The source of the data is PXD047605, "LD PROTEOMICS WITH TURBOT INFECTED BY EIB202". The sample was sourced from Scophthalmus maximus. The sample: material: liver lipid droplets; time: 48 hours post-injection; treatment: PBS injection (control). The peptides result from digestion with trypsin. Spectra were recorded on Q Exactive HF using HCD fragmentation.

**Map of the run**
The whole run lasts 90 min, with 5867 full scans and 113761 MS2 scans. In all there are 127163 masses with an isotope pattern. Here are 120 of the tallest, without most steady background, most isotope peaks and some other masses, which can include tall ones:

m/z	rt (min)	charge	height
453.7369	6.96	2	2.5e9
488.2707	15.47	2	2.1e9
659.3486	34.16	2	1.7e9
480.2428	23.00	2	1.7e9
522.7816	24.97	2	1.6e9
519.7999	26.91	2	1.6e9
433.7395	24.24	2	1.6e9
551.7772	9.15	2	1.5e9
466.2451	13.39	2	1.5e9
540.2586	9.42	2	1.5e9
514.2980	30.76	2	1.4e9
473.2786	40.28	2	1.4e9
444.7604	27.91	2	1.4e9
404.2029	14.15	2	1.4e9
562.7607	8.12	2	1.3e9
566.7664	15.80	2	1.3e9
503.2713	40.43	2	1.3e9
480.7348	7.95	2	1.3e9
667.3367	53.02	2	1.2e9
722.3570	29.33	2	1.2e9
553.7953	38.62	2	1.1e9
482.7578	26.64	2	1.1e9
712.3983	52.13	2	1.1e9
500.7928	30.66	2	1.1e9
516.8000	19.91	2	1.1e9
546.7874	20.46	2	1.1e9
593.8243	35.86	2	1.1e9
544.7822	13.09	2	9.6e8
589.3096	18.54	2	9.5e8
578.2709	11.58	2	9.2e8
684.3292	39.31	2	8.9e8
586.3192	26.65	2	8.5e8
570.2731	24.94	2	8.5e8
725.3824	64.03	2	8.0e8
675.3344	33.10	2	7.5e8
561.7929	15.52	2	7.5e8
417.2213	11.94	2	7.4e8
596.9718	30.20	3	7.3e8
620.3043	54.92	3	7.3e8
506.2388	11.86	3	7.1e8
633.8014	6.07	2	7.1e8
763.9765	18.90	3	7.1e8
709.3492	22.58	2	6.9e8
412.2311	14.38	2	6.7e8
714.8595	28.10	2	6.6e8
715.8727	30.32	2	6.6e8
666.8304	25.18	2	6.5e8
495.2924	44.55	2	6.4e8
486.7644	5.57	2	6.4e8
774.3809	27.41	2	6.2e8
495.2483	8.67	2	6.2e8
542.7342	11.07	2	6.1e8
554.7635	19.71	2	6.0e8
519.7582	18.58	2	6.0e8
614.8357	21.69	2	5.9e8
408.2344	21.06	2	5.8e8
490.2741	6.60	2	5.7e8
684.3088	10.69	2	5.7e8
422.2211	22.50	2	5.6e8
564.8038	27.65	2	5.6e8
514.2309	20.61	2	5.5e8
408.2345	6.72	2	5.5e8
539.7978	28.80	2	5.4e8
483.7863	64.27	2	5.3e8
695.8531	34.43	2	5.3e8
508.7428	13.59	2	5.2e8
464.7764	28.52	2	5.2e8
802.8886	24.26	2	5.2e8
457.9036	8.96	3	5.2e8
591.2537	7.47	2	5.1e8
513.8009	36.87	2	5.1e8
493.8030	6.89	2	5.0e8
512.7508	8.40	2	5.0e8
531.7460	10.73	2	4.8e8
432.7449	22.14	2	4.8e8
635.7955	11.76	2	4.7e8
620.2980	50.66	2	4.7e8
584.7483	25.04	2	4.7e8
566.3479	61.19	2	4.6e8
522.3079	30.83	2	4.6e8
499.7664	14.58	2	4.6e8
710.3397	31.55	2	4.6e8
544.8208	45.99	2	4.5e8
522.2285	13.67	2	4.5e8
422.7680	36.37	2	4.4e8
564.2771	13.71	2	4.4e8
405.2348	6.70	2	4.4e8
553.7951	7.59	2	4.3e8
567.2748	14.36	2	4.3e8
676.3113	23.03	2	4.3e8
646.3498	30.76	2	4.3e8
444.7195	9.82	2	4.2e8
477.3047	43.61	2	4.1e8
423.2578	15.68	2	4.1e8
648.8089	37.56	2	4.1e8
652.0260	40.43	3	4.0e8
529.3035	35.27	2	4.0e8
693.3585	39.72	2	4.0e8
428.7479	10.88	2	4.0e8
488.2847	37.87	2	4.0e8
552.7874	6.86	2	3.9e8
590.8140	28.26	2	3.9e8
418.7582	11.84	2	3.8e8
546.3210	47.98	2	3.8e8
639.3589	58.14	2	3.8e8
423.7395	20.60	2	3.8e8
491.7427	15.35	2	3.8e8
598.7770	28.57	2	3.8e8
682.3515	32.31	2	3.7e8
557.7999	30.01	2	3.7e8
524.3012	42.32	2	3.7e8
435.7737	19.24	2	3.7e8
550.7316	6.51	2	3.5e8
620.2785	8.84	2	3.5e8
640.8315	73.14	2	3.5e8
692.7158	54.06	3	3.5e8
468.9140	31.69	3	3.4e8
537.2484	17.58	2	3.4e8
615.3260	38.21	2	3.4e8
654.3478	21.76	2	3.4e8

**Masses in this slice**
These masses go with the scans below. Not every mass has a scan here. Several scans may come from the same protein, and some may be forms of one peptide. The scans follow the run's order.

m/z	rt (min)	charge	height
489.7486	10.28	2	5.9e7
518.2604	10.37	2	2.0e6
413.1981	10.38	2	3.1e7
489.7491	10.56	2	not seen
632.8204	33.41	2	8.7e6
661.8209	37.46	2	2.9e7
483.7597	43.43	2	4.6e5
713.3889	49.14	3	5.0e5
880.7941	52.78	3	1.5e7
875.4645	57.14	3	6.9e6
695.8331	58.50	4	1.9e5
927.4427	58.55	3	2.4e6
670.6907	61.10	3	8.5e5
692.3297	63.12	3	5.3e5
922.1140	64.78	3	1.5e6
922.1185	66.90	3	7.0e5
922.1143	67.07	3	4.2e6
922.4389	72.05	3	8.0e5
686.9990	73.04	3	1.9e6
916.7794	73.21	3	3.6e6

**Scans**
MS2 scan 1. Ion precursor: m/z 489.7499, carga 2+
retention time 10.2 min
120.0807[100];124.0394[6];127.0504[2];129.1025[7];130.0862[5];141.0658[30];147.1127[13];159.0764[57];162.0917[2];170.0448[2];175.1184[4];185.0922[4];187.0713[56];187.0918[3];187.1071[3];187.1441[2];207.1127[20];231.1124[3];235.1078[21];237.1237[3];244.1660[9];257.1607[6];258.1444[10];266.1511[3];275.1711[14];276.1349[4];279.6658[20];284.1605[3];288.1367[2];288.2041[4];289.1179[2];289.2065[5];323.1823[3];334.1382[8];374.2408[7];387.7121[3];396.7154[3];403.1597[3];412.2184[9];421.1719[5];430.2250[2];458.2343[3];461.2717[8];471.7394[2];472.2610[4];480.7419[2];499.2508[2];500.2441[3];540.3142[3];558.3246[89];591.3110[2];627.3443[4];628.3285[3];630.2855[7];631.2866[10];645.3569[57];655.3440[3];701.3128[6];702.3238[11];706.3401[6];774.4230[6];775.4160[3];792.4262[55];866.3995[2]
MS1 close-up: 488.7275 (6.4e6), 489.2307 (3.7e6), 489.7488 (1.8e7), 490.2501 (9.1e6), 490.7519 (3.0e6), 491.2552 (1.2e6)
Peak annotations: y1 +K = 147.1127, y2 +Q = 275.1711, y3 +V = 374.2408, y4 +S = 461.2717, y5 +P = 558.3246, y5²⁺ = 279.6658, y6 +S = 645.3569, y6²⁺ = 323.1823, y7 +F = 792.4262, y7²⁺ = 396.7154, b2 +GE = 187.0713, b3 +F = 334.1382, b4 +S = 421.1719, y1-H2O = 129.1025, y1-NH3 = 130.0862, y2-H2O = 257.1607, y2-NH3 = 258.1444, y5-H2O = 540.3142, y6-H2O = 627.3443, y6-NH3 = 628.3285, y7-H2O²⁺ = 387.7121, b4-H2O = 403.1597, a2 = 159.0764, p-H2O²⁺ = 480.7419, internal SP = 185.0922, internal SV = 187.1071, internal FS-CO = 207.1127, internal FS = 235.1078, internal PSV-H2O = 266.1511, internal PSV = 284.1605, internal PSVQ = 412.2184, imm F = 120.0807
Proposed peptide: GEFSPSVQK (0.99)
Protein: Uricase (uox, A0A8D2ZJ70)

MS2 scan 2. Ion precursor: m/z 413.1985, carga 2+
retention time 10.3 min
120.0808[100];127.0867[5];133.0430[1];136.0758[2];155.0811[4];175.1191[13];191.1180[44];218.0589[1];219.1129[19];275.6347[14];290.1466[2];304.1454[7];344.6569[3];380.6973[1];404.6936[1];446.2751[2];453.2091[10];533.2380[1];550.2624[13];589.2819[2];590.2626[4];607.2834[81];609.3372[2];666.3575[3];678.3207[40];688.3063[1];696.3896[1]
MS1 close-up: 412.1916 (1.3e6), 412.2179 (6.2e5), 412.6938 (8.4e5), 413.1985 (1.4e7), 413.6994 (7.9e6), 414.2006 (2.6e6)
Peak annotations: y1 +R = 175.1191, y2 +D = 290.1466, y3 +Y = 453.2091, y4 +P = 550.2624, y4²⁺ = 275.6347, y5 +G = 607.2834, y5²⁺ = 304.1454, y6 +A = 678.3207, b2 +FA = 219.1129, y4-NH3 = 533.2380, y5-NH3 = 590.2626, a2 = 191.1180, internal GP-CO = 127.0867, internal GP = 155.0811, imm F = 120.0808, imm Y = 136.0758
Proposed peptide: FAGPYDR (0.99)
Protein: Uricase (uox, A0A8D2ZJ70)

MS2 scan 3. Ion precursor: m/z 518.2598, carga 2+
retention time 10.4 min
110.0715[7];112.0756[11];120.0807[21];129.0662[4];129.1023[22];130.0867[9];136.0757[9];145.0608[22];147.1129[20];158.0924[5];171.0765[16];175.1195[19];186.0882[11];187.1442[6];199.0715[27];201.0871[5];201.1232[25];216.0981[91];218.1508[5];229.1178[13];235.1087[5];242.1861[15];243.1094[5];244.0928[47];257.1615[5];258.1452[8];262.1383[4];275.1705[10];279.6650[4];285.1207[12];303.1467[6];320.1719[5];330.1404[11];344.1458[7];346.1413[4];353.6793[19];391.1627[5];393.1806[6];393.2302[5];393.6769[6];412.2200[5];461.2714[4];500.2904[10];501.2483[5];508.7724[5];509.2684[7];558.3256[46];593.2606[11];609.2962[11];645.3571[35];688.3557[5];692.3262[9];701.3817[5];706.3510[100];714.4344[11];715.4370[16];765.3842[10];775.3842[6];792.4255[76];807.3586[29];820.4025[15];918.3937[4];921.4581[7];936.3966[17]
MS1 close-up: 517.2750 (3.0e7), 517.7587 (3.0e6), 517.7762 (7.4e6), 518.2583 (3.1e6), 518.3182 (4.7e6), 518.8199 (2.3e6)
Relative to scan 1, the neutral mass is about 57.02 Da heavier. The peaks in common include that scan's y1, y2, y4, y5, y5²⁺, y6 and y7. Shifted by that mass: scan 1's b2 to 244.0928, b3 to 391.1627.
Peak annotations: y1 +K = 147.1129, y2 +Q = 275.1705, y4 +SV = 461.2714, y5 +P = 558.3256, y5²⁺ = 279.6650, y6 +S = 645.3571, y7 +F = 792.4255, b2 +[+57.0215]-GE = 244.0928, b3 +F = 391.1627, y1-H2O = 129.1023, y1-NH3 = 130.0867, y2-H2O = 257.1615, y2-NH3 = 258.1452, a2 = 216.0981, internal PSVQ = 412.2200, imm F = 120.0807
Proposed peptide: [+57.0215]-GEFSPSVQK (0.65) or GE[+57.0215]FSPSVQK (0.05) or none of these (0.30)
Protein: Uricase (uox, A0A8D2ZJ70), if the peptide is right

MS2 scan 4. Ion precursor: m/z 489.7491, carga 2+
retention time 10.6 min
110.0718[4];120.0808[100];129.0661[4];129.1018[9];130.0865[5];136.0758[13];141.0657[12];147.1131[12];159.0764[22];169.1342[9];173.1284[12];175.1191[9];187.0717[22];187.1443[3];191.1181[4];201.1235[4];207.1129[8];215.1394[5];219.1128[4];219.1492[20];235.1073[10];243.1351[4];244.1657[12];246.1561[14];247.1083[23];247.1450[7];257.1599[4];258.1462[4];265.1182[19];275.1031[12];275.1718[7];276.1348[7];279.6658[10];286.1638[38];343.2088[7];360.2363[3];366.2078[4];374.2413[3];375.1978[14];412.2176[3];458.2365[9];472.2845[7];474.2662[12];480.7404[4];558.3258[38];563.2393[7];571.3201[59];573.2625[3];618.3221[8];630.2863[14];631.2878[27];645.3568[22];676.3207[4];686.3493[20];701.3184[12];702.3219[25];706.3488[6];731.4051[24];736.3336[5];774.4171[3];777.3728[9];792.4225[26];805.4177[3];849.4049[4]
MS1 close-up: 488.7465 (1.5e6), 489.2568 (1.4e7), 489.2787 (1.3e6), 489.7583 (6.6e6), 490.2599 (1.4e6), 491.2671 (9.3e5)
The same precursor as scan 1 and at about the same time. Shared peaks include that scan's b2, y1, y2, y3, y5, y5²⁺, y6 and y7.
Peak annotations: y1 +K = 147.1131, y2 +Q = 275.1718, y3 +V = 374.2413, y5 +PS = 558.3258, y5²⁺ = 279.6658, y6 +S = 645.3568, y7 +F = 792.4225, b2 +GE = 187.0717, y1-H2O = 129.1018, y1-NH3 = 130.0865, y2-H2O = 257.1599, y2-NH3 = 258.1462, y7-H2O = 774.4171, a2 = 159.0764, p-H2O²⁺ = 480.7404, internal PSVQ = 412.2176, imm F = 120.0808
Proposed peptide: GEFSPSVQK (0.99)
Protein: Uricase (uox, A0A8D2ZJ70)

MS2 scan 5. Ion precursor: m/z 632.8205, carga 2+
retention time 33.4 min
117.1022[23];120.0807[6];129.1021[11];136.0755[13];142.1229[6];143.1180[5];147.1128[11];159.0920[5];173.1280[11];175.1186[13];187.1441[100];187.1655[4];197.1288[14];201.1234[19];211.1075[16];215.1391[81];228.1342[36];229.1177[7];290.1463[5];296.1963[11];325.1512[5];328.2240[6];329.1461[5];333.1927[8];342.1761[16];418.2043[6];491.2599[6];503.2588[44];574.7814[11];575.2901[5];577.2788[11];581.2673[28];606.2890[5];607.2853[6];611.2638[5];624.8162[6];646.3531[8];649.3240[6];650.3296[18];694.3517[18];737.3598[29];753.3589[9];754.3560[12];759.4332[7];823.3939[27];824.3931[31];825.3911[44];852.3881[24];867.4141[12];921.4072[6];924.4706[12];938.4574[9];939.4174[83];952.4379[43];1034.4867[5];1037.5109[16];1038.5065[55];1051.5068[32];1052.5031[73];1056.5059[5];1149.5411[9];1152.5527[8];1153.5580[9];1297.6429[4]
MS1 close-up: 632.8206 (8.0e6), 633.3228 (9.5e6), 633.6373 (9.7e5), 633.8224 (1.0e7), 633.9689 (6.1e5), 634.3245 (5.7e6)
Peak annotations: y1 +K = 147.1128, y2 +W = 333.1927, y4 +SA = 491.2599, y5 +D = 606.2890, y6 +F = 753.3589, y7 +A = 824.3931, y9 +NV = 1037.5109, b2 +VQ = 228.1342, b3 +N = 342.1761, y1-H2O = 129.1021, b2-NH3 = 211.1075, b3-NH3 = 325.1512, imm F = 120.0807, imm W = 159.0920
Proposed peptide: VQNVAFDSAWK (0.99)
Protein: Uricase (uox, A0A8D2ZJ70)

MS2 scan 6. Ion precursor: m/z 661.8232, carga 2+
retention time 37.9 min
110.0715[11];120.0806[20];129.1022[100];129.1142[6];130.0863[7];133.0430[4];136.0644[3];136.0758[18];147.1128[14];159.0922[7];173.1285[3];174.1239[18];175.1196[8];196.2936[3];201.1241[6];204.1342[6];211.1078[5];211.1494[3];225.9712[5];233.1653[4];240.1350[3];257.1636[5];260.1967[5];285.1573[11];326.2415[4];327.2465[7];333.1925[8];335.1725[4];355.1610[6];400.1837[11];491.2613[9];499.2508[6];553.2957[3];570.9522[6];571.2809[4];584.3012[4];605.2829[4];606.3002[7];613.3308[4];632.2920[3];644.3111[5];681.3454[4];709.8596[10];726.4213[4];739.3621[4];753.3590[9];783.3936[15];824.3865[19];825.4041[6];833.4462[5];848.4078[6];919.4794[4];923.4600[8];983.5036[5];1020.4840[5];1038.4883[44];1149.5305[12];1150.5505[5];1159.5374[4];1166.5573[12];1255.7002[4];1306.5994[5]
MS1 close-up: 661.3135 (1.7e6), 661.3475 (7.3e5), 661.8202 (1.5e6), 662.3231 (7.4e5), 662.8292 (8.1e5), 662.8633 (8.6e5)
Peak annotations: y1 +K = 147.1128, y2 +W = 333.1925, y4 +SA = 491.2613, y6 +FD = 753.3590, y7 +A = 824.3865, y8 +V = 923.4600, y9 +D = 1038.4883, y10 +Q = 1166.5573, b2 +[+57.0215]-VQ = 285.1573, b3 +D = 400.1837, b4 +V = 499.2508, y1-NH3 = 130.0863, y9-H2O = 1020.4840, y10-NH3 = 1149.5305, a1 = 129.1022, a2 = 257.1636, imm F = 120.0806, imm W = 159.0922
Proposed peptide: [+57.0215]-VQDVAFDSAWK (0.85) or none of these (0.15)
Protein: Uricase (uox, A0A8D2ZJ70) (or a close relative)

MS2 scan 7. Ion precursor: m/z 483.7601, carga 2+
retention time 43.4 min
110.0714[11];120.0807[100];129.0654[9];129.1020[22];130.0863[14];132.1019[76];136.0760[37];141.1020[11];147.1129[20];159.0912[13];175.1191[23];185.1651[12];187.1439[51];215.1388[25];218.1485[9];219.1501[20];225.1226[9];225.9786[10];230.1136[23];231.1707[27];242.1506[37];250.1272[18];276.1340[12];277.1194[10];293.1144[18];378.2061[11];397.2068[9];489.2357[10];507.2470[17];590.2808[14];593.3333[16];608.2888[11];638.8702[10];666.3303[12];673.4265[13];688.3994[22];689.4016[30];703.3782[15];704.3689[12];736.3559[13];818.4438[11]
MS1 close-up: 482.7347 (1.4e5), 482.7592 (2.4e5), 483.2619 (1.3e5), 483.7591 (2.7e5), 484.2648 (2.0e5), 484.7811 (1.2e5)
Peak annotations: y1 +L = 132.1019, y2 +V = 231.1707, b2 +TL = 215.1388, b3 +Y = 378.2061, b4 +E = 507.2470, b5 +T = 608.2888, b6 +Q = 736.3559, b4-H2O = 489.2357, b5-H2O = 590.2808, a2 = 187.1439, imm Y = 136.0760
Proposed peptide: TLYETQVL (0.99)
Protein: Uricase (uox, A0A8D2ZJ70)

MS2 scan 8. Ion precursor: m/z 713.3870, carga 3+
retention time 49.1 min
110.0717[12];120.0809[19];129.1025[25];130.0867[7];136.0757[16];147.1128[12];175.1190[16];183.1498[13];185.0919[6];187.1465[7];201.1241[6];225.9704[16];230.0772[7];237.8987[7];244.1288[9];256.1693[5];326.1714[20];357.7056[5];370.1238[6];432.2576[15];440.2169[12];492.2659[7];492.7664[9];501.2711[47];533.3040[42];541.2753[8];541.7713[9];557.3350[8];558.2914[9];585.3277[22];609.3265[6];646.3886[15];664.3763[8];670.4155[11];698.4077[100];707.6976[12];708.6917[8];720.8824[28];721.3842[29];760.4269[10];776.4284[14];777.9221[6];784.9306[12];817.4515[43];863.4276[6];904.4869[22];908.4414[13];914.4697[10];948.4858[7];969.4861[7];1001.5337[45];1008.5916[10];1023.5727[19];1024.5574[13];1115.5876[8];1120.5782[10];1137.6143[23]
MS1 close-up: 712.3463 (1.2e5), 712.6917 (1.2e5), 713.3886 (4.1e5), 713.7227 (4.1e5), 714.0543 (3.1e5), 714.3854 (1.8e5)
Peak annotations: y1 +R = 175.1190, y4 +GTV = 432.2576, y5 +T = 533.3040, y6 +I = 646.3886, y7 +N = 760.4269, y8 +G = 817.4515, y9 +S = 904.4869, y10 +P = 1001.5337, y10²⁺ = 501.2711, y11 +N = 1115.5876, y11²⁺ = 558.2914, y14²⁺ +PLD = 720.8824, b2 +KD = 244.1288, b5 +EVL = 585.3277, b6 +L = 698.4077, b9 +PLD = 1023.5727, b10 +N = 1137.6143, y10-H2O²⁺ = 492.2659, y10-NH3²⁺ = 492.7664, b10-NH3 = 1120.5782, b11-NH3²⁺ = 609.3265, a6 = 670.4155, internal PS = 185.0919, internal TV = 201.1241, internal DN = 230.0772, internal PLD = 326.1714, internal PLDN = 440.2169, y14²⁺ 13C = 721.3842
Proposed peptide: KDEVLLPLDNPSGNITGTVR (0.99)
Protein: Uricase (uox, A0A8D2ZJ70)

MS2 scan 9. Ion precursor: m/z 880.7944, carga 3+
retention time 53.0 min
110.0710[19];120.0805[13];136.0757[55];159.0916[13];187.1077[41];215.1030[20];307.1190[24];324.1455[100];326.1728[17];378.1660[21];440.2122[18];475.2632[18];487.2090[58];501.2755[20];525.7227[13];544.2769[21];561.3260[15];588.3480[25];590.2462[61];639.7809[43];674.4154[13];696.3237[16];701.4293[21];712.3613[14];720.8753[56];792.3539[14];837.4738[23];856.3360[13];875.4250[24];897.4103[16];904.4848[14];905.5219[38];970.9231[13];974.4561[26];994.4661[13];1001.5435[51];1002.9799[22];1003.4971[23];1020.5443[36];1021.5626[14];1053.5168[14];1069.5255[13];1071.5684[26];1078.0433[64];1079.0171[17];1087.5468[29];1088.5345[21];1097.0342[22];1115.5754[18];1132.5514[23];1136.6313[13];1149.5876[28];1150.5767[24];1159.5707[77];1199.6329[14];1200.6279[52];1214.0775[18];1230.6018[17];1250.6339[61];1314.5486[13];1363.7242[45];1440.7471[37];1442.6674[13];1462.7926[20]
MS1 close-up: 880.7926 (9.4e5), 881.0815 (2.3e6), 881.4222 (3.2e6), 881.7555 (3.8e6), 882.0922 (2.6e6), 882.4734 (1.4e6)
Relative to scan 8, the neutral mass is about 502.22 Da heavier. Recurring here: that scan's y9, y10, y10²⁺, y11 and y14²⁺. Moved by the same mass: that scan's b5 to 1087.5468 (b10 here), b6 to 1200.6279 (b11 here).
Peak annotations: y9 = 904.4848, y10 +P = 1001.5435, y10²⁺ = 501.2755, y11 +N = 1115.5754, y12 +D = 1230.6018, y14 +PL = 1440.7471, y14²⁺ = 720.8753, b9 = 974.4561, b10 +L = 1087.5468, b10²⁺ = 544.2769, b11 +L = 1200.6279, y14-NH3²⁺ = 712.3613, b10-H2O = 1069.5255, b11-CH4SO = 1136.6313, internal PLD = 326.1728, internal PLDN = 440.2122
Proposed peptide: M[+15.9949]GLANKDEVLLPLDNPSGNITGTVR (0.90)
Protein: Uricase (uox, A0A8D2ZJ70)
Likely also present: DVYASTPNHDDVQQSFYLAETLK [z=3] - b2 = 215.1030, b3 = 378.1660, y5 = 561.3260, y7 = 837.4738, y9 = 1071.5684, y10 = 1199.6329

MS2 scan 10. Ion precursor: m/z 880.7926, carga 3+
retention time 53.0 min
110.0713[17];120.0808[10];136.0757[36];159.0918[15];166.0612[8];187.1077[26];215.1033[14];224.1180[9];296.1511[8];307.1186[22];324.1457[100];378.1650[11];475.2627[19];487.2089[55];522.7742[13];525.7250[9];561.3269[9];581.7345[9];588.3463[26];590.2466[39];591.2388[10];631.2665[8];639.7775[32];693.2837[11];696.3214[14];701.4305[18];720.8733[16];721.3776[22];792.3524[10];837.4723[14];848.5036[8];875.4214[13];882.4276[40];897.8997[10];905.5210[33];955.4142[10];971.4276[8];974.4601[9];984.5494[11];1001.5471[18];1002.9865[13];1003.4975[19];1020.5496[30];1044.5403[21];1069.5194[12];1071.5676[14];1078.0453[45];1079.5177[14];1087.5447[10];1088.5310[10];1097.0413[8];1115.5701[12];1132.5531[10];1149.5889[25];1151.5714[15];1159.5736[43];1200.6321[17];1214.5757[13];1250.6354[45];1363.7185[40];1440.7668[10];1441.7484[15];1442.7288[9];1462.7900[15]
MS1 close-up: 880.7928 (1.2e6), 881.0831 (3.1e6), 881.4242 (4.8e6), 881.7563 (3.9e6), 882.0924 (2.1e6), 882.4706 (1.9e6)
The same precursor as scan 9 and at about the same time. Recurring here: scan 9's b9, b10, b11, y10, y11, y14 and y14²⁺.
Peak annotations: y10 = 1001.5471, y11 +N = 1115.5701, y14 +PLD = 1440.7668, y14²⁺ = 720.8733, b9 = 974.4601, b10 +L = 1087.5447, b11 +L = 1200.6321, b10-H2O = 1069.5194, y14²⁺ 13C = 721.3776
Proposed peptide: M[+15.9949]GLANKDEVLLPLDNPSGNITGTVR (0.60) or none of these (0.40)
Protein: Uricase (uox, A0A8D2ZJ70), if the peptide is right
Likely also present: DVYASTPNHDDVQQSFYLAETLK [z=3] - b2 = 215.1033, b3 = 378.1650, y5 = 561.3269, y7 = 837.4723, y9 = 1071.5676

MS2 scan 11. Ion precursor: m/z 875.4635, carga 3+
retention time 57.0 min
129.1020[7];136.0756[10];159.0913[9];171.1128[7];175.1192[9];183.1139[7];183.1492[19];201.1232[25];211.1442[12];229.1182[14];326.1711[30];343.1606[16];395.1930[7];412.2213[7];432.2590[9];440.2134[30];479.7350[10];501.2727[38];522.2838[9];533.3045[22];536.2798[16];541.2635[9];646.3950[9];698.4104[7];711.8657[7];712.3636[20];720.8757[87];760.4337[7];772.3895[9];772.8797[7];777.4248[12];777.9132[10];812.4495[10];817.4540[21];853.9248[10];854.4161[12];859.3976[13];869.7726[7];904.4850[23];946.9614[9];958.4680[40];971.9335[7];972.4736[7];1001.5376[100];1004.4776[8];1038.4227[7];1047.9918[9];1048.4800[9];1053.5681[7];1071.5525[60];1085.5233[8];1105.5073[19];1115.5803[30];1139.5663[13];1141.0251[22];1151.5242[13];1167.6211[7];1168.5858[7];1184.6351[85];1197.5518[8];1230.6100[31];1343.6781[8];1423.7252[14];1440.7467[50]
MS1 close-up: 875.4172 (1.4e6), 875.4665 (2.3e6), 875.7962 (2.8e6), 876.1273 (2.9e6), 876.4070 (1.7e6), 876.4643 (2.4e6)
Against scan 9, the neutral mass is about 15.99 Da lighter. Shared peaks include scan 9's y9, y10, y10²⁺, y11, y12, y14 and y14²⁺. Moved by the same mass, divided by the ion's charge: scan 9's b9 to 958.4680, b10 to 1071.5525, b10²⁺ to 536.2798, b11 to 1184.6351.
Peak annotations: y1 +R = 175.1192, y4 +GTV = 432.2590, y5 +T = 533.3045, y6 +I = 646.3950, y7 +N = 760.4337, y8 +G = 817.4540, y9 +S = 904.4850, y10 +P = 1001.5376, y10²⁺ = 501.2727, y11 +N = 1115.5803, y12 +D = 1230.6100, y14 +PL = 1440.7467, y14²⁺ = 720.8757, y15²⁺ +L = 777.4248, b8 = 859.3976, b9 +V = 958.4680, b9²⁺ = 479.7350, b10 +L = 1071.5525, b10²⁺ = 536.2798, b11 +L = 1184.6351, y14-NH3 = 1423.7252, y14-H2O²⁺ = 711.8657, y14-NH3²⁺ = 712.3636, internal GL = 171.1128, internal TV-H2O = 183.1139, internal LP-CO = 183.1492, internal TV = 201.1232, internal LP = 211.1442, internal EV = 229.1182, internal PLD = 326.1711, internal LDN = 343.1606, internal PLDN = 440.2134
Proposed peptide: MGLANKDEVLLPLDNPSGNITGTVR (0.99)
Protein: Uricase (uox, A0A8D2ZJ70)

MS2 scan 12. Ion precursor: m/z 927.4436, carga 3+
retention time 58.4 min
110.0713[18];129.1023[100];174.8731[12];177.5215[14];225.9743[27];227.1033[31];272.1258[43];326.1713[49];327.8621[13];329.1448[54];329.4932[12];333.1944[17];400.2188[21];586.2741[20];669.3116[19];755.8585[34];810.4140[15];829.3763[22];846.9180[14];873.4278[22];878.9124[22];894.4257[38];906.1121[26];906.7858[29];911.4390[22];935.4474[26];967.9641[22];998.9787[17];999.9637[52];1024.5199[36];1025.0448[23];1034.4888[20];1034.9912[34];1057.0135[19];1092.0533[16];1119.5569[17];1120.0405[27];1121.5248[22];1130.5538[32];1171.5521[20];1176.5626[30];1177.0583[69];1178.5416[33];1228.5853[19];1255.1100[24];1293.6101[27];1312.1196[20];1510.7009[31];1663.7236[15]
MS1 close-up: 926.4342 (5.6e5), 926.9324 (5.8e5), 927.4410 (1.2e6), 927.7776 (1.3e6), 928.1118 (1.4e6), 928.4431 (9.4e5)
Peak annotations: y8 = 1034.4888, y9 +H = 1171.5521, y9²⁺ = 586.2741, y12 +PNQ = 1510.7009, y12²⁺ = 755.8585, y13²⁺ +M[+15.9949] = 829.3763, y14²⁺ +V = 878.9124, y15²⁺ +I = 935.4474, y16²⁺ +E = 999.9637, y19²⁺ +DEI = 1178.5416, y22³⁺ +PEV = 894.4257, b3 +VPE = 326.1713, b6 +VDE = 669.3116, b8 +IE = 911.4390, b9 +I = 1024.5199, y1-H2O = 129.1023, p-CH4SO³⁺ = 906.1121, imm H = 110.0713
Proposed peptide: VPEVDEIEIVM[+15.9949]PNQHYFTIDM[+15.9949]TK (0.90)
Protein: Uricase (uox, A0A8D2ZJ70)

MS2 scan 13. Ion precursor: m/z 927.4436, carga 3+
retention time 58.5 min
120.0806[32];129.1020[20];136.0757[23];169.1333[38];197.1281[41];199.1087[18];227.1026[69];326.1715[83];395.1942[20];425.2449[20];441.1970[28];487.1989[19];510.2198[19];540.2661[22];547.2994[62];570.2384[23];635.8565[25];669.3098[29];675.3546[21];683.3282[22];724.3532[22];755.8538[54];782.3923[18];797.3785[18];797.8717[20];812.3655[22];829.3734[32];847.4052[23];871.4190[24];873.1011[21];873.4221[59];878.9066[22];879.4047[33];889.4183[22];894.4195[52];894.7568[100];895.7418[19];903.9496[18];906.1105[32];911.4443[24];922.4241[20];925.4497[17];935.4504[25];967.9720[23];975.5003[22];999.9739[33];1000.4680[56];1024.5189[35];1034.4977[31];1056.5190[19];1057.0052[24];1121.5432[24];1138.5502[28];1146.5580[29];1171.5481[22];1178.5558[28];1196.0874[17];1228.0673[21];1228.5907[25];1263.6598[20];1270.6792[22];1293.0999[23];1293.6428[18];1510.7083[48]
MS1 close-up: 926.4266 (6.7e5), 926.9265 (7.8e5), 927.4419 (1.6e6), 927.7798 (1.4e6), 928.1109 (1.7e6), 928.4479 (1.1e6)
Same precursor as scan 12 and at about the same time. Recurring here: scan 12's y12, y12²⁺, y13²⁺, y14²⁺, y15²⁺, y16²⁺, y19²⁺ and y22³⁺.
Peak annotations: y3 +M[+15.9949]TK = 395.1942, y4 +D = 510.2198, y6 +TI = 724.3532, y7 +F = 871.4190, y8 +Y = 1034.4977, y9 +H = 1171.5481, y12 +PNQ = 1510.7083, y12²⁺ = 755.8538, y13²⁺ +M[+15.9949] = 829.3734, y14²⁺ +V = 878.9066, y15²⁺ +I = 935.4504, y16²⁺ +E = 999.9739, y17²⁺ +I = 1056.5190, y19²⁺ +DE = 1178.5558, y20²⁺ +V = 1228.0673, y22³⁺ +PE = 894.4195, b2 +VP = 197.1281, b3 +E = 326.1715, b4 +V = 425.2449, b5 +D = 540.2661, b6 +E = 669.3098, b7 +I = 782.3923, b8 +E = 911.4443, b9 +I = 1024.5189, y1-H2O = 129.1020, y13-CH4SO²⁺ = 797.3785, y16-CH4SO²⁺ = 967.9720, y20-CH4SO²⁺ = 1196.0874, a2 = 169.1333, p-CH4SO³⁺ = 906.1105, internal PE-CO = 199.1087, internal PE = 227.1026, internal PEVD = 441.1970, internal M[+15.9949]PNQ = 487.1989, internal PEVDE = 570.2384, internal PEVDEI = 683.3282, imm F = 120.0806, imm Y = 136.0757, y14²⁺ 13C = 879.4047, y22³⁺ 13C = 894.7568, y16²⁺ 13C = 1000.4680
Proposed peptide: VPEVDEIEIVM[+15.9949]PNQHYFTIDM[+15.9949]TK (0.99)
Protein: Uricase (uox, A0A8D2ZJ70)

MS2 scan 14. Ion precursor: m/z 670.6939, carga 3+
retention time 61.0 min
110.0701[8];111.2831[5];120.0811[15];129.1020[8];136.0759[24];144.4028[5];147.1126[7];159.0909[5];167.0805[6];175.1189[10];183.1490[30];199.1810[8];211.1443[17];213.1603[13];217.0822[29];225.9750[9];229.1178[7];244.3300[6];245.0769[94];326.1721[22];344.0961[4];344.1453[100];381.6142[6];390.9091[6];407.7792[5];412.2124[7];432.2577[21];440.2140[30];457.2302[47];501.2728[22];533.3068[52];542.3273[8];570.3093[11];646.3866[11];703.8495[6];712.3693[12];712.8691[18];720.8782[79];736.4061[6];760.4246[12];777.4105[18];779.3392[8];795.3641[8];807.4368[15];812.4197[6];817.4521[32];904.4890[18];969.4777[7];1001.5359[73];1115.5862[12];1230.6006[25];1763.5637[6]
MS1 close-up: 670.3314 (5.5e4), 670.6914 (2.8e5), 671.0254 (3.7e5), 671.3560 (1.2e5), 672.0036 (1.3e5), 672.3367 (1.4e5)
Compared with scan 8, this peptide measures about 128.08 Da lighter. Shared peaks include scan 8's y6, y7, y8, y9, y10, y10²⁺, y11 and y14²⁺.
Peak annotations: y1 +R = 175.1189, y4 +GTV = 432.2577, y5 +T = 533.3068, y6 +I = 646.3866, y7 +N = 760.4246, y8 +G = 817.4521, y9 +S = 904.4890, y10 +P = 1001.5359, y10²⁺ = 501.2728, y11 +N = 1115.5862, y12 +D = 1230.6006, y14²⁺ +PL = 720.8782, y15²⁺ +L = 777.4105, b2 +DE = 245.0769, b3 +V = 344.1453, b4 +L = 457.2302, b5 +L = 570.3093, y14-NH3²⁺ = 712.3693, a2 = 217.0822, internal LP-CO = 183.1490, internal LP = 211.1443, internal VL = 213.1603, internal EV = 229.1178, internal PLD = 326.1721, internal PLDN = 440.2140, y14-NH3²⁺ 13C = 712.8691
Proposed peptide: DEVLLPLDNPSGNITGTVR (0.90)
Protein: Uricase (uox, A0A8D2ZJ70)

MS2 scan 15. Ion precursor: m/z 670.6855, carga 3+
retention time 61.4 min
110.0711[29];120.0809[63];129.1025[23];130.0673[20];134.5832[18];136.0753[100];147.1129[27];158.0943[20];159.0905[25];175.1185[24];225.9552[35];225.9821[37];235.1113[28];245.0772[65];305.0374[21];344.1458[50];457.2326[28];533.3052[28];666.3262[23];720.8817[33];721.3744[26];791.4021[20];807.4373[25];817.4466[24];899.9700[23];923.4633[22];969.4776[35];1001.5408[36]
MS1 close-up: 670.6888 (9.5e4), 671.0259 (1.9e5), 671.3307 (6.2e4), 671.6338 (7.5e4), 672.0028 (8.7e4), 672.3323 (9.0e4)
The same precursor as scan 14 and at about the same time. The peaks in common include scan 14's b2, b3, b4, y1, y5, y8, y10 and y14²⁺.
Peak annotations: y1 +R = 175.1185, y5 = 533.3052, y8 +GNI = 817.4466, y10 +PS = 1001.5408, y14²⁺ = 720.8817, b2 +DE = 245.0772, b3 +V = 344.1458, b4 +L = 457.2326, y1-NH3 = 158.0943
Proposed peptide: DEVLLPLDNPSGNITGTVR (0.90)
Protein: Uricase (uox, A0A8D2ZJ70)

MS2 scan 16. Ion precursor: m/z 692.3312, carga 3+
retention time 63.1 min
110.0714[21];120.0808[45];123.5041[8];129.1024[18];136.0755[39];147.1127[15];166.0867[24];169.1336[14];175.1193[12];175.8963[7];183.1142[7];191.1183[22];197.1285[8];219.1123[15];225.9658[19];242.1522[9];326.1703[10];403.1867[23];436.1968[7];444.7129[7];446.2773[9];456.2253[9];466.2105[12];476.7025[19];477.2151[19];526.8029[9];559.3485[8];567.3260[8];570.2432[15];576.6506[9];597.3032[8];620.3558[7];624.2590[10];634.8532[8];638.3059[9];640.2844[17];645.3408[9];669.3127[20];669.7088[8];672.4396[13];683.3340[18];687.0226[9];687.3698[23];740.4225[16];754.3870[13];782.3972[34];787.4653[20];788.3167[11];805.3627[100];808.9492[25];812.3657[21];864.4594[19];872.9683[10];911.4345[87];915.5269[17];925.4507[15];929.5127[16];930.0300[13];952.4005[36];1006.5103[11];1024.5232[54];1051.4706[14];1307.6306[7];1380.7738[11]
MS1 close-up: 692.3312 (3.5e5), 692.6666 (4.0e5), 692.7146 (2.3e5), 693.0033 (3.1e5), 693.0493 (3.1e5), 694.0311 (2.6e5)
Against scan 12, the neutral mass is about 705.34 Da lighter. Recurring here: scan 12's b3, b6, b8 and b9. Moved by the same mass, divided by the ion's charge: scan 12's y9 to 466.2105 (y3 here), y12 to 805.3627 (y6 here), y12²⁺ to 403.1867 (y6²⁺ here), y13²⁺ to 476.7025 (y7²⁺ here).
Peak annotations: y1 +F = 166.0867, y3 +HY = 466.2105, y6 +PNQ = 805.3627, y6²⁺ = 403.1867, y7 +M[+15.9949] = 952.4005, y7²⁺ = 476.7025, y8 +V = 1051.4706, b2 +VP = 197.1285, b3 +E = 326.1703, b6 +VDE = 669.3127, b7 +I = 782.3972, b8 +E = 911.4345, b9 +I = 1024.5232, y10-H2O²⁺ = 638.3059, b9-H2O = 1006.5103, a2 = 169.1336, internal PEVDE = 570.2432, internal PNQHY = 640.2844, imm H = 110.0714, imm F = 120.0808, imm Y = 136.0755
Proposed peptide: VPEVDEIEIVM[+15.9949]PNQHYF (0.99)
Protein: Uricase (uox, A0A8D2ZJ70)

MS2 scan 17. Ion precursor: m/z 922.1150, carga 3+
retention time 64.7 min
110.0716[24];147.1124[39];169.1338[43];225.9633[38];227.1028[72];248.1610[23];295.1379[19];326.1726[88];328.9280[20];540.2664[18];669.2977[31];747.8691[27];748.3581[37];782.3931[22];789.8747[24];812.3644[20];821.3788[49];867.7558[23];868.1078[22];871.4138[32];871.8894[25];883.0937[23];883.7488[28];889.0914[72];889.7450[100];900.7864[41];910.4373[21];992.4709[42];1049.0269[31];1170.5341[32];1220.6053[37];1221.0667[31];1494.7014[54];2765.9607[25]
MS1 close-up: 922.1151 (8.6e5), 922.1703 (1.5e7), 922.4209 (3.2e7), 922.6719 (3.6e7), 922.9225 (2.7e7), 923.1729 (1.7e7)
Relative to scan 12, the neutral mass is about 15.99 Da lighter. Recurring here: that scan's b3 and b6. Shifted by that mass, divided by the ion's charge: that scan's y12 to 1494.7014, y12²⁺ to 747.8691, y13²⁺ to 821.3788, y19²⁺ to 1170.5341, y22³⁺ to 889.0914.
Peak annotations: y1 +K = 147.1124, y2 +T = 248.1610, y12 = 1494.7014, y12²⁺ = 747.8691, y13²⁺ +M[+15.9949] = 821.3788, y19²⁺ = 1170.5341, y22³⁺ +PEV = 889.0914, b3 +VPE = 326.1726, b5 +VD = 540.2664, b6 +E = 669.2977, b7 +I = 782.3931, y13-H2O²⁺ = 812.3644, a2 = 169.1338, imm H = 110.0716
Proposed peptide: VPEVDEIEIVM[+15.9949]PNQHYFTIDMTK (0.90)
Protein: Uricase (uox, A0A8D2ZJ70)

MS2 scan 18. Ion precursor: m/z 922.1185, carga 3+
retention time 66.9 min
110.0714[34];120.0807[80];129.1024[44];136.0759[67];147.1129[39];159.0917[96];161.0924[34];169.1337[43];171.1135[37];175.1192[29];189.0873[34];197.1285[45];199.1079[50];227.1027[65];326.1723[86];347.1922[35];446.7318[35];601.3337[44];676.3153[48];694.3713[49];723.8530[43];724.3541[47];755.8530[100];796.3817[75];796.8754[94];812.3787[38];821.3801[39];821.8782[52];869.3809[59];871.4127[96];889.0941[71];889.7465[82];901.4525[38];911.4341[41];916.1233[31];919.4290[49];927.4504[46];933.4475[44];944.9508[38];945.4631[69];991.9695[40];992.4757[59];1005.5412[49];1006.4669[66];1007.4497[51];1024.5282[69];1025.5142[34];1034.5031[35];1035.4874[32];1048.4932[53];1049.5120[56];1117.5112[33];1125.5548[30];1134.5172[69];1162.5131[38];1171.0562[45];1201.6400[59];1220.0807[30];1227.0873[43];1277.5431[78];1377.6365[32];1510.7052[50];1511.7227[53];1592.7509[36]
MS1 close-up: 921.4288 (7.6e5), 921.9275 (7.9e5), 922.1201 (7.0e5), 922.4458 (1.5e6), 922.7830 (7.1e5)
Same precursor as scan 17, but 2 min later. A modification may sit on another residue here, which would move the fragments between the two sites. The peaks in common include scan 17's b3, y1, y13²⁺ and y22³⁺.
Peak annotations: y1 +K = 147.1129, y6 = 724.3541, y7 +F = 871.4127, y12 = 1510.7052, y12²⁺ = 755.8530, y13²⁺ +M = 821.3801, y15²⁺ +IV = 927.4504, y16²⁺ +E = 991.9695, y20²⁺ = 1220.0807, y22³⁺ +PE = 889.0941, b2 +VP = 197.1285, b3 +E = 326.1723, b8 = 911.4341, b9 +I = 1024.5282, y1-H2O = 129.1024, y12-CH4SO²⁺ = 723.8530, y13-H2O²⁺ = 812.3787, a2 = 169.1337, imm H = 110.0714, imm F = 120.0807, imm Y = 136.0759, y13²⁺ 13C = 821.8782, y16²⁺ 13C = 992.4757
Proposed peptide: VPEVDEIEIVMPNQHYFTIDM[+15.9949]TK (0.90)
Protein: Uricase (uox, A0A8D2ZJ70)

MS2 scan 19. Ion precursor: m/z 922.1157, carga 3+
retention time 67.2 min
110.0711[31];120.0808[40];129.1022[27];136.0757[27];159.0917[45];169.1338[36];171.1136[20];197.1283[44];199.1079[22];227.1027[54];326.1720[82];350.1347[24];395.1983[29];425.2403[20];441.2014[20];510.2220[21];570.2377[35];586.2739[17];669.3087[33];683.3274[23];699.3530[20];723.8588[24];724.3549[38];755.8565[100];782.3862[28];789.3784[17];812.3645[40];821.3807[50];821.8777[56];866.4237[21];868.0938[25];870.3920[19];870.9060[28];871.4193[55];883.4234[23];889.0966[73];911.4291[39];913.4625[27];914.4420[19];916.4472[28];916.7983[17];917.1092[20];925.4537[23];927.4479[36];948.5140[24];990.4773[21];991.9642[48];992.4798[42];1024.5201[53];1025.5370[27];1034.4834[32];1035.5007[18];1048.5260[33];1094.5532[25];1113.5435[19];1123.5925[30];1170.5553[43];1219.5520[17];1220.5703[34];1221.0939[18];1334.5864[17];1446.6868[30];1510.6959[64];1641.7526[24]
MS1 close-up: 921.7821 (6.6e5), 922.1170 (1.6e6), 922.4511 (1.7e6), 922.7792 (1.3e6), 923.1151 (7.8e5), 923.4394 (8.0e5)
The same precursor as scan 17, but 3 min later. A modification may sit on another residue here, which would move the fragments between the two sites. The peaks in common include scan 17's b3, b6, b7, y13²⁺ and y19²⁺.
Peak annotations: y3 +M[+15.9949]TK = 395.1983, y4 +D = 510.2220, y6 +TI = 724.3549, y7 +F = 871.4193, y8 +Y = 1034.4834, y9²⁺ +H = 586.2739, y12 +PNQ = 1510.6959, y12²⁺ = 755.8565, y13 +M = 1641.7526, y13²⁺ = 821.3807, y14²⁺ +V = 870.9060, y15²⁺ +I = 927.4479, y16²⁺ +E = 991.9642, y17²⁺ +I = 1048.5260, y19²⁺ +DE = 1170.5553, b2 +VP = 197.1283, b3 +E = 326.1720, b4 +V = 425.2403, b6 +DE = 669.3087, b7 +I = 782.3862, b8 +E = 911.4291, b9 +I = 1024.5201, b10 +V = 1123.5925, y1-H2O = 129.1022, y12-CH4SO²⁺ = 723.8588, y13-CH4SO²⁺ = 789.3784, y13-H2O²⁺ = 812.3645, a2 = 169.1338, p-NH3³⁺ = 916.4472, internal PE-CO = 199.1079, internal PE = 227.1027, internal PEVD = 441.2014, internal PEVDE = 570.2377, internal PEVDEI = 683.3274, imm H = 110.0711, imm F = 120.0808, imm Y = 136.0757, y13²⁺ 13C = 821.8777
Proposed peptide: VPEVDEIEIVMPNQHYFTIDM[+15.9949]TK (0.99)
Protein: Uricase (uox, A0A8D2ZJ70)

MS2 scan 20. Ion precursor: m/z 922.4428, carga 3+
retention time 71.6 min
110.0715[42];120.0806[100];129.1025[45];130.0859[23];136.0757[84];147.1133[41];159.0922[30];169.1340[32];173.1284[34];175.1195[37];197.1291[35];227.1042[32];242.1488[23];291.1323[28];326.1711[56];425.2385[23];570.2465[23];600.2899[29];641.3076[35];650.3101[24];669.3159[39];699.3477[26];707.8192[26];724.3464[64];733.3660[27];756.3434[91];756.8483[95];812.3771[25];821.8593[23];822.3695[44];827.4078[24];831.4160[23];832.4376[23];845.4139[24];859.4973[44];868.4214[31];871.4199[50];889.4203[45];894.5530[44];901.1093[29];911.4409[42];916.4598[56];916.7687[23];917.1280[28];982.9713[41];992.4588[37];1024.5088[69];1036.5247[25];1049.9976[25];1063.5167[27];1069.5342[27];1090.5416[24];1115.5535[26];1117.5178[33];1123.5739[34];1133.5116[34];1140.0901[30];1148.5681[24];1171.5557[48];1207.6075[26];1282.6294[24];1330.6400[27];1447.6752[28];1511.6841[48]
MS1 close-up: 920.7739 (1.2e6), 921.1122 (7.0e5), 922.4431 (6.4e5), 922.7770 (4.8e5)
Against scan 18, the neutral mass is about 0.97 Da heavier. Shared peaks include scan 18's b2, b3, b8, b9, y1, y6 and y7. Shifted by that mass, divided by the ion's charge: that scan's y12 to 1511.6841, y12²⁺ to 756.3434, y13²⁺ to 821.8593, y16²⁺ to 992.4588, y22³⁺ to 889.4203.
Peak annotations: y1 +K = 147.1133, y6 = 724.3464, y7 +F = 871.4199, y9 +HY = 1171.5557, y10²⁺ +Q = 650.3101, y11²⁺ +N[+0.9840] = 707.8192, y12 +P = 1511.6841, y12²⁺ = 756.3434, y13²⁺ +M = 821.8593, y16²⁺ +EIV = 992.4588, y22³⁺ = 889.4203, b2 +VP = 197.1291, b3 +E = 326.1711, b4 +V = 425.2385, b6 +DE = 669.3159, b8 +IE = 911.4409, b9 +I = 1024.5088, b10 +V = 1123.5739, y1-H2O = 129.1025, y1-NH3 = 130.0859, y10-H2O²⁺ = 641.3076, a2 = 169.1340, p-CH4SO³⁺ = 901.1093, p-NH3³⁺ = 916.7687, internal PE = 227.1042, imm H = 110.0715, imm F = 120.0806, imm Y = 136.0757, y12²⁺ 13C = 756.8483
Proposed peptide: VPEVDEIEIVMPN[+0.9840]QHYFTIDM[+15.9949]TK (0.90) or VPEVDEIEIVMPNQ[+0.9840]HYFTIDM[+15.9949]TK (0.05)
Protein: Uricase (uox, A0A8D2ZJ70)

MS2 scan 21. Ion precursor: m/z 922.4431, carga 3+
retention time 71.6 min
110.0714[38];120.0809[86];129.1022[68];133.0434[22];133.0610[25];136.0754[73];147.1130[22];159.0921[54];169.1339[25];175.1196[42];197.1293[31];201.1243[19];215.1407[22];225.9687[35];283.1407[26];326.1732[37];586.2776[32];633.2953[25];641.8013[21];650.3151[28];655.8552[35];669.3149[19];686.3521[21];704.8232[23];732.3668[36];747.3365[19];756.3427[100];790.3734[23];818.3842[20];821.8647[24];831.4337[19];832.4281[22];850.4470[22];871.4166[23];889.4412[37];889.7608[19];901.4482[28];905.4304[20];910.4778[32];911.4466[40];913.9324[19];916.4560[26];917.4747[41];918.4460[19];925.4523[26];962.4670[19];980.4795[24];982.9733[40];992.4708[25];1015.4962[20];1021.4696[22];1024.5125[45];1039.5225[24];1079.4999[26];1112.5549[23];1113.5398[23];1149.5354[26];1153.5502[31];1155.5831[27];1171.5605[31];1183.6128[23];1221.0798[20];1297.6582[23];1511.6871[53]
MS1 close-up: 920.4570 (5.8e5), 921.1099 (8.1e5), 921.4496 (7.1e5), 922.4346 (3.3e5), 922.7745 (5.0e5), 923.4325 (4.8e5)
The same precursor as scan 20 and at about the same time. Recurring here: scan 20's y1, y7, y9, y10²⁺, y12, y12²⁺, y13²⁺ and y16²⁺.
Peak annotations: y1 +K = 147.1130, y7 = 871.4166, y9 +HY = 1171.5605, y9²⁺ = 586.2776, y10²⁺ +Q = 650.3151, y12 +PN[+0.9840] = 1511.6871, y12²⁺ = 756.3427, y13²⁺ +M = 821.8647, y16²⁺ +EIV = 992.4708, y18²⁺ +EI = 1113.5398, b2 +VP = 197.1293, b3 +E = 326.1732, b6 +VDE = 669.3149, b8 +IE = 911.4466, b9 +I = 1024.5125, b17²⁺ = 1021.4696, y1-H2O = 129.1022, y9-H2O = 1153.5502, y10-NH3²⁺ = 641.8013, y12-H2O²⁺ = 747.3365, a2 = 169.1339, internal TI = 215.1407, imm H = 110.0714, imm F = 120.0809, imm Y = 136.0754
Proposed peptide: VPEVDEIEIVMPN[+0.9840]QHYFTIDM[+15.9949]TK (0.90) or VPEVDEIEIVMPNQ[+0.9840]HYFTIDM[+15.9949]TK (0.05)
Protein: Uricase (uox, A0A8D2ZJ70)

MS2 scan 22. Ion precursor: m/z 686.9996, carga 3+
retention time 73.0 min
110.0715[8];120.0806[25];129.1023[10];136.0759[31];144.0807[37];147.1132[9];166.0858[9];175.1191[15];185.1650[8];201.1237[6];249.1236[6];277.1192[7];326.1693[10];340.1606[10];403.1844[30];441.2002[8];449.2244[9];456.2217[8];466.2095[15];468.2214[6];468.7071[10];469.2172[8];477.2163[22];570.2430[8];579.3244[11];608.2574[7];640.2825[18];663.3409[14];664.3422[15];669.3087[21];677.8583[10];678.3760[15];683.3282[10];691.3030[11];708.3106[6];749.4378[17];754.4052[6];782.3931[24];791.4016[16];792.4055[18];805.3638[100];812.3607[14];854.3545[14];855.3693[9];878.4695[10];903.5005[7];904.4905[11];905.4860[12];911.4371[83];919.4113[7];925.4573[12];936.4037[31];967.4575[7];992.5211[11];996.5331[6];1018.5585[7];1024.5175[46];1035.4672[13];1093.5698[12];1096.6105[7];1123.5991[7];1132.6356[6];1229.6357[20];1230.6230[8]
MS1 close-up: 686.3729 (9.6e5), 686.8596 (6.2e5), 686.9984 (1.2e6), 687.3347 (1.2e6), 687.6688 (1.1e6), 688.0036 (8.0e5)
Relative to scan 16, the neutral mass is about 15.99 Da lighter. Shared peaks include that scan's b6, b7, b8, b9, y1, y3, y6 and y6²⁺. Shifted by that mass, divided by the ion's charge: that scan's y7 to 936.4037, y7²⁺ to 468.7071, y8 to 1035.4672.
Peak annotations: y1 +F = 166.0858, y3 +HY = 466.2095, y5 +NQ = 708.3106, y6 +P = 805.3638, y6²⁺ = 403.1844, y7 +M = 936.4037, y7²⁺ = 468.7071, y8 +V = 1035.4672, b3 +VPE = 326.1693, b6 +VDE = 669.3087, b7 +I = 782.3931, b8 +E = 911.4371, b9 +I = 1024.5175, b10 +V = 1123.5991, internal PNQ = 340.1606, internal PEVD = 441.2002, internal PEVDE = 570.2430, internal PNQHY = 640.2825, internal PEVDEI = 683.3282, imm H = 110.0715, imm F = 120.0806, imm Y = 136.0759
Proposed peptide: VPEVDEIEIVMPNQHYF (0.99)
Protein: Uricase (uox, A0A8D2ZJ70)

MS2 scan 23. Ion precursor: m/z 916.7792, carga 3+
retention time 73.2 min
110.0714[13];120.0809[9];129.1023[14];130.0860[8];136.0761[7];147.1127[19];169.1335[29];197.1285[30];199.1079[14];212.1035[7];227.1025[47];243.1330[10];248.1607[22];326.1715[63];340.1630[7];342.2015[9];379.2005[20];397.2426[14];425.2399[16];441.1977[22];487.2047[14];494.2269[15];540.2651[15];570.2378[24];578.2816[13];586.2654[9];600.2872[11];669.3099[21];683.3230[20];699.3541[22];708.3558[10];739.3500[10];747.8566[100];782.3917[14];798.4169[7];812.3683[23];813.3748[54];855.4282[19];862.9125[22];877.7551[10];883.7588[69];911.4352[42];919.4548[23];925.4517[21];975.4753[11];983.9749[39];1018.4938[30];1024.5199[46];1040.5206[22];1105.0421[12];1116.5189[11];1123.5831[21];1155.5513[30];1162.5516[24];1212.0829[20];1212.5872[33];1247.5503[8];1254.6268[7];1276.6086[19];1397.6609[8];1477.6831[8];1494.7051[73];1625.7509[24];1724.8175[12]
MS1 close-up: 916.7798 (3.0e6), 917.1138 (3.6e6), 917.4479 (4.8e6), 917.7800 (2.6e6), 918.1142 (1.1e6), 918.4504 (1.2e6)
Relative to scan 17, the neutral mass is about 16.01 Da lighter. The peaks in common include scan 17's b3, b5, b6, b7, y1, y2, y12 and y12²⁺. Moved by the same mass, divided by the ion's charge: that scan's y13²⁺ to 813.3748, y19²⁺ to 1162.5516, y22³⁺ to 883.7588.
Peak annotations: y1 +K = 147.1127, y2 +T = 248.1607, y3 +M = 379.2005, y4 +D = 494.2269, y6 +TI = 708.3558, y7 +F = 855.4282, y8 +Y = 1018.4938, y9 +H = 1155.5513, y9²⁺ = 578.2816, y11 +NQ = 1397.6609, y12 +P = 1494.7051, y12²⁺ = 747.8566, y13 +M = 1625.7509, y13²⁺ = 813.3748, y14 +V = 1724.8175, y14²⁺ = 862.9125, y15²⁺ +I = 919.4548, y16²⁺ +E = 983.9749, y17²⁺ +I = 1040.5206, y18²⁺ +E = 1105.0421, y19²⁺ +D = 1162.5516, y20²⁺ +V = 1212.0829, y21²⁺ +E = 1276.6086, y22³⁺ +P = 883.7588, b2 +VP = 197.1285, b3 +E = 326.1715, b4 +V = 425.2399, b5 +D = 540.2651, b6 +E = 669.3099, b7 +I = 782.3917, b8 +E = 911.4352, b9 +I = 1024.5199, b10 +V = 1123.5831, b11 +M = 1254.6268, y1-H2O = 129.1023, y1-NH3 = 130.0860, y12-NH3 = 1477.6831, y12-NH3²⁺ = 739.3500, a2 = 169.1335, a4 = 397.2426, internal PE-CO = 199.1079, internal PN = 212.1035, internal PE = 227.1025, internal EI = 243.1330, internal PNQ = 340.1630, internal EIV = 342.2015, internal PEVD = 441.1977, internal DEIE = 487.2047, internal PEVDE = 570.2378, internal PEVDEI = 683.3230, imm H = 110.0714, imm F = 120.0809, imm Y = 136.0761, y20²⁺ 13C = 1212.5872
Proposed peptide: VPEVDEIEIVMPNQHYFTIDMTK (0.80) or PVEVDEIEIVMPNQHYFTIDMTK (0.20)
Protein: Uricase (uox, A0A8D2ZJ70), if the peptide is right

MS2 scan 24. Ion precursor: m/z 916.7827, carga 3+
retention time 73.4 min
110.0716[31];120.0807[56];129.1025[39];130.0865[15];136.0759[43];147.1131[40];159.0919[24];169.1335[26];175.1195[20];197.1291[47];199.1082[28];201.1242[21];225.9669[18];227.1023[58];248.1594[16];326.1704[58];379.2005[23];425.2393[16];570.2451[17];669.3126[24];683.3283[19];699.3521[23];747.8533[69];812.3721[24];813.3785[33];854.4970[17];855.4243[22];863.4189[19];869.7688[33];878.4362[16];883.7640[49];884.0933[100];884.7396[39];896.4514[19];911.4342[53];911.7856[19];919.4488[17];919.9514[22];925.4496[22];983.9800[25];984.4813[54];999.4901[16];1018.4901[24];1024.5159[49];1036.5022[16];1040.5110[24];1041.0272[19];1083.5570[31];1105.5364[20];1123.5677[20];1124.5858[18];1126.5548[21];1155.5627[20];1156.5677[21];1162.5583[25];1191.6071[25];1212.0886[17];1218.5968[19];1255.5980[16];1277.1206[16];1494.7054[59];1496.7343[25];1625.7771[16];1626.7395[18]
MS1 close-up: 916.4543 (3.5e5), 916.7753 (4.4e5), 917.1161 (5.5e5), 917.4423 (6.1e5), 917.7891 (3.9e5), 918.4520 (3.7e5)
Relative to scan 17, this peptide measures about 16.00 Da lighter. Shared peaks include that scan's b3, b6, y1, y2, y12 and y12²⁺. Shifted by that mass, divided by the ion's charge: that scan's y13²⁺ to 813.3785, y19²⁺ to 1162.5583.
Peak annotations: y1 +K = 147.1131, y2 +T = 248.1594, y3 +M = 379.2005, y7 = 855.4243, y8 +Y = 1018.4901, y9 +H = 1155.5627, y12 +PNQ = 1494.7054, y12²⁺ = 747.8533, y13 +M = 1625.7771, y13²⁺ = 813.3785, y15²⁺ +IV = 919.4488, y16²⁺ +E = 983.9800, y17²⁺ +I = 1040.5110, y19²⁺ +DE = 1162.5583, y20²⁺ +V = 1212.0886, b2 +VP = 197.1291, b3 +E = 326.1704, b4 +V = 425.2393, b6 +DE = 669.3126, b8 +IE = 911.4342, b9 +I = 1024.5159, b10 +V = 1123.5677, y1-H2O = 129.1025, y1-NH3 = 130.0865, a2 = 169.1335, internal PE-CO = 199.1082, internal PE = 227.1023, internal PEVDEI = 683.3283, imm H = 110.0716, imm F = 120.0807, imm Y = 136.0759, y15²⁺ 13C = 919.9514, y16²⁺ 13C = 984.4813, y9 13C = 1156.5677
Proposed peptide: VPEVDEIEIVMPNQHYFTIDMTK (0.99)
Protein: Uricase (uox, A0A8D2ZJ70)

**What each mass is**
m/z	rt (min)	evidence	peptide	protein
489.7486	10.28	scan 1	GEFSPSVQK	uox
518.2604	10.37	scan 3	[+57.0215]-GEFSPSVQK (uncertain)	uox, if the peptide is right
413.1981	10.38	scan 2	FAGPYDR	uox
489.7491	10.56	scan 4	GEFSPSVQK	uox
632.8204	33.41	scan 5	VQNVAFDSAWK	uox
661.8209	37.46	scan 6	[+57.0215]-VQDVAFDSAWK	uox (or a close relative)
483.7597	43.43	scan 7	TLYETQVL	uox
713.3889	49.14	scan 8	KDEVLLPLDNPSGNITGTVR	uox
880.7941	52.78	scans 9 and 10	M[+15.9949]GLANKDEVLLPLDNPSGNITGTVR	uox
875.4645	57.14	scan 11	MGLANKDEVLLPLDNPSGNITGTVR	uox
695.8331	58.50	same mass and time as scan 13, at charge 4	VPEVDEIEIVM[+15.9949]PNQHYFTIDM[+15.9949]TK	uox
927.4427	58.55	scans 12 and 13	VPEVDEIEIVM[+15.9949]PNQHYFTIDM[+15.9949]TK	uox
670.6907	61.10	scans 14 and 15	DEVLLPLDNPSGNITGTVR	uox
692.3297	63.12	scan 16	VPEVDEIEIVM[+15.9949]PNQHYF	uox
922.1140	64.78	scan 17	VPEVDEIEIVM[+15.9949]PNQHYFTIDMTK	uox
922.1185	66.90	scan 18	VPEVDEIEIVMPNQHYFTIDM[+15.9949]TK	uox
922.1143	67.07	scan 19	VPEVDEIEIVMPNQHYFTIDM[+15.9949]TK	uox
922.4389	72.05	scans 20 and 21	VPEVDEIEIVMPN[+0.9840]QHYFTIDM[+15.9949]TK (site uncertain)	uox
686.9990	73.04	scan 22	VPEVDEIEIVMPNQHYF	uox
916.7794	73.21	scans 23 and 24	VPEVDEIEIVMPNQHYFTIDMTK	uox

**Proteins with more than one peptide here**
- Scans 1, 2, 4, 5, 6, 7, 8, 9, 11, 12, 13, 14, 15, 16, 17, 18, 19, 20, 21, 22 and 24: 10 peptides of Uricase (uox, A0A8D2ZJ70). These scans cover residues 225-235, 245-268 and 273-320 of its 327 residues. 1 of the peptides could also come from a close relative. Scans 3, 10 and 23 may belong here too.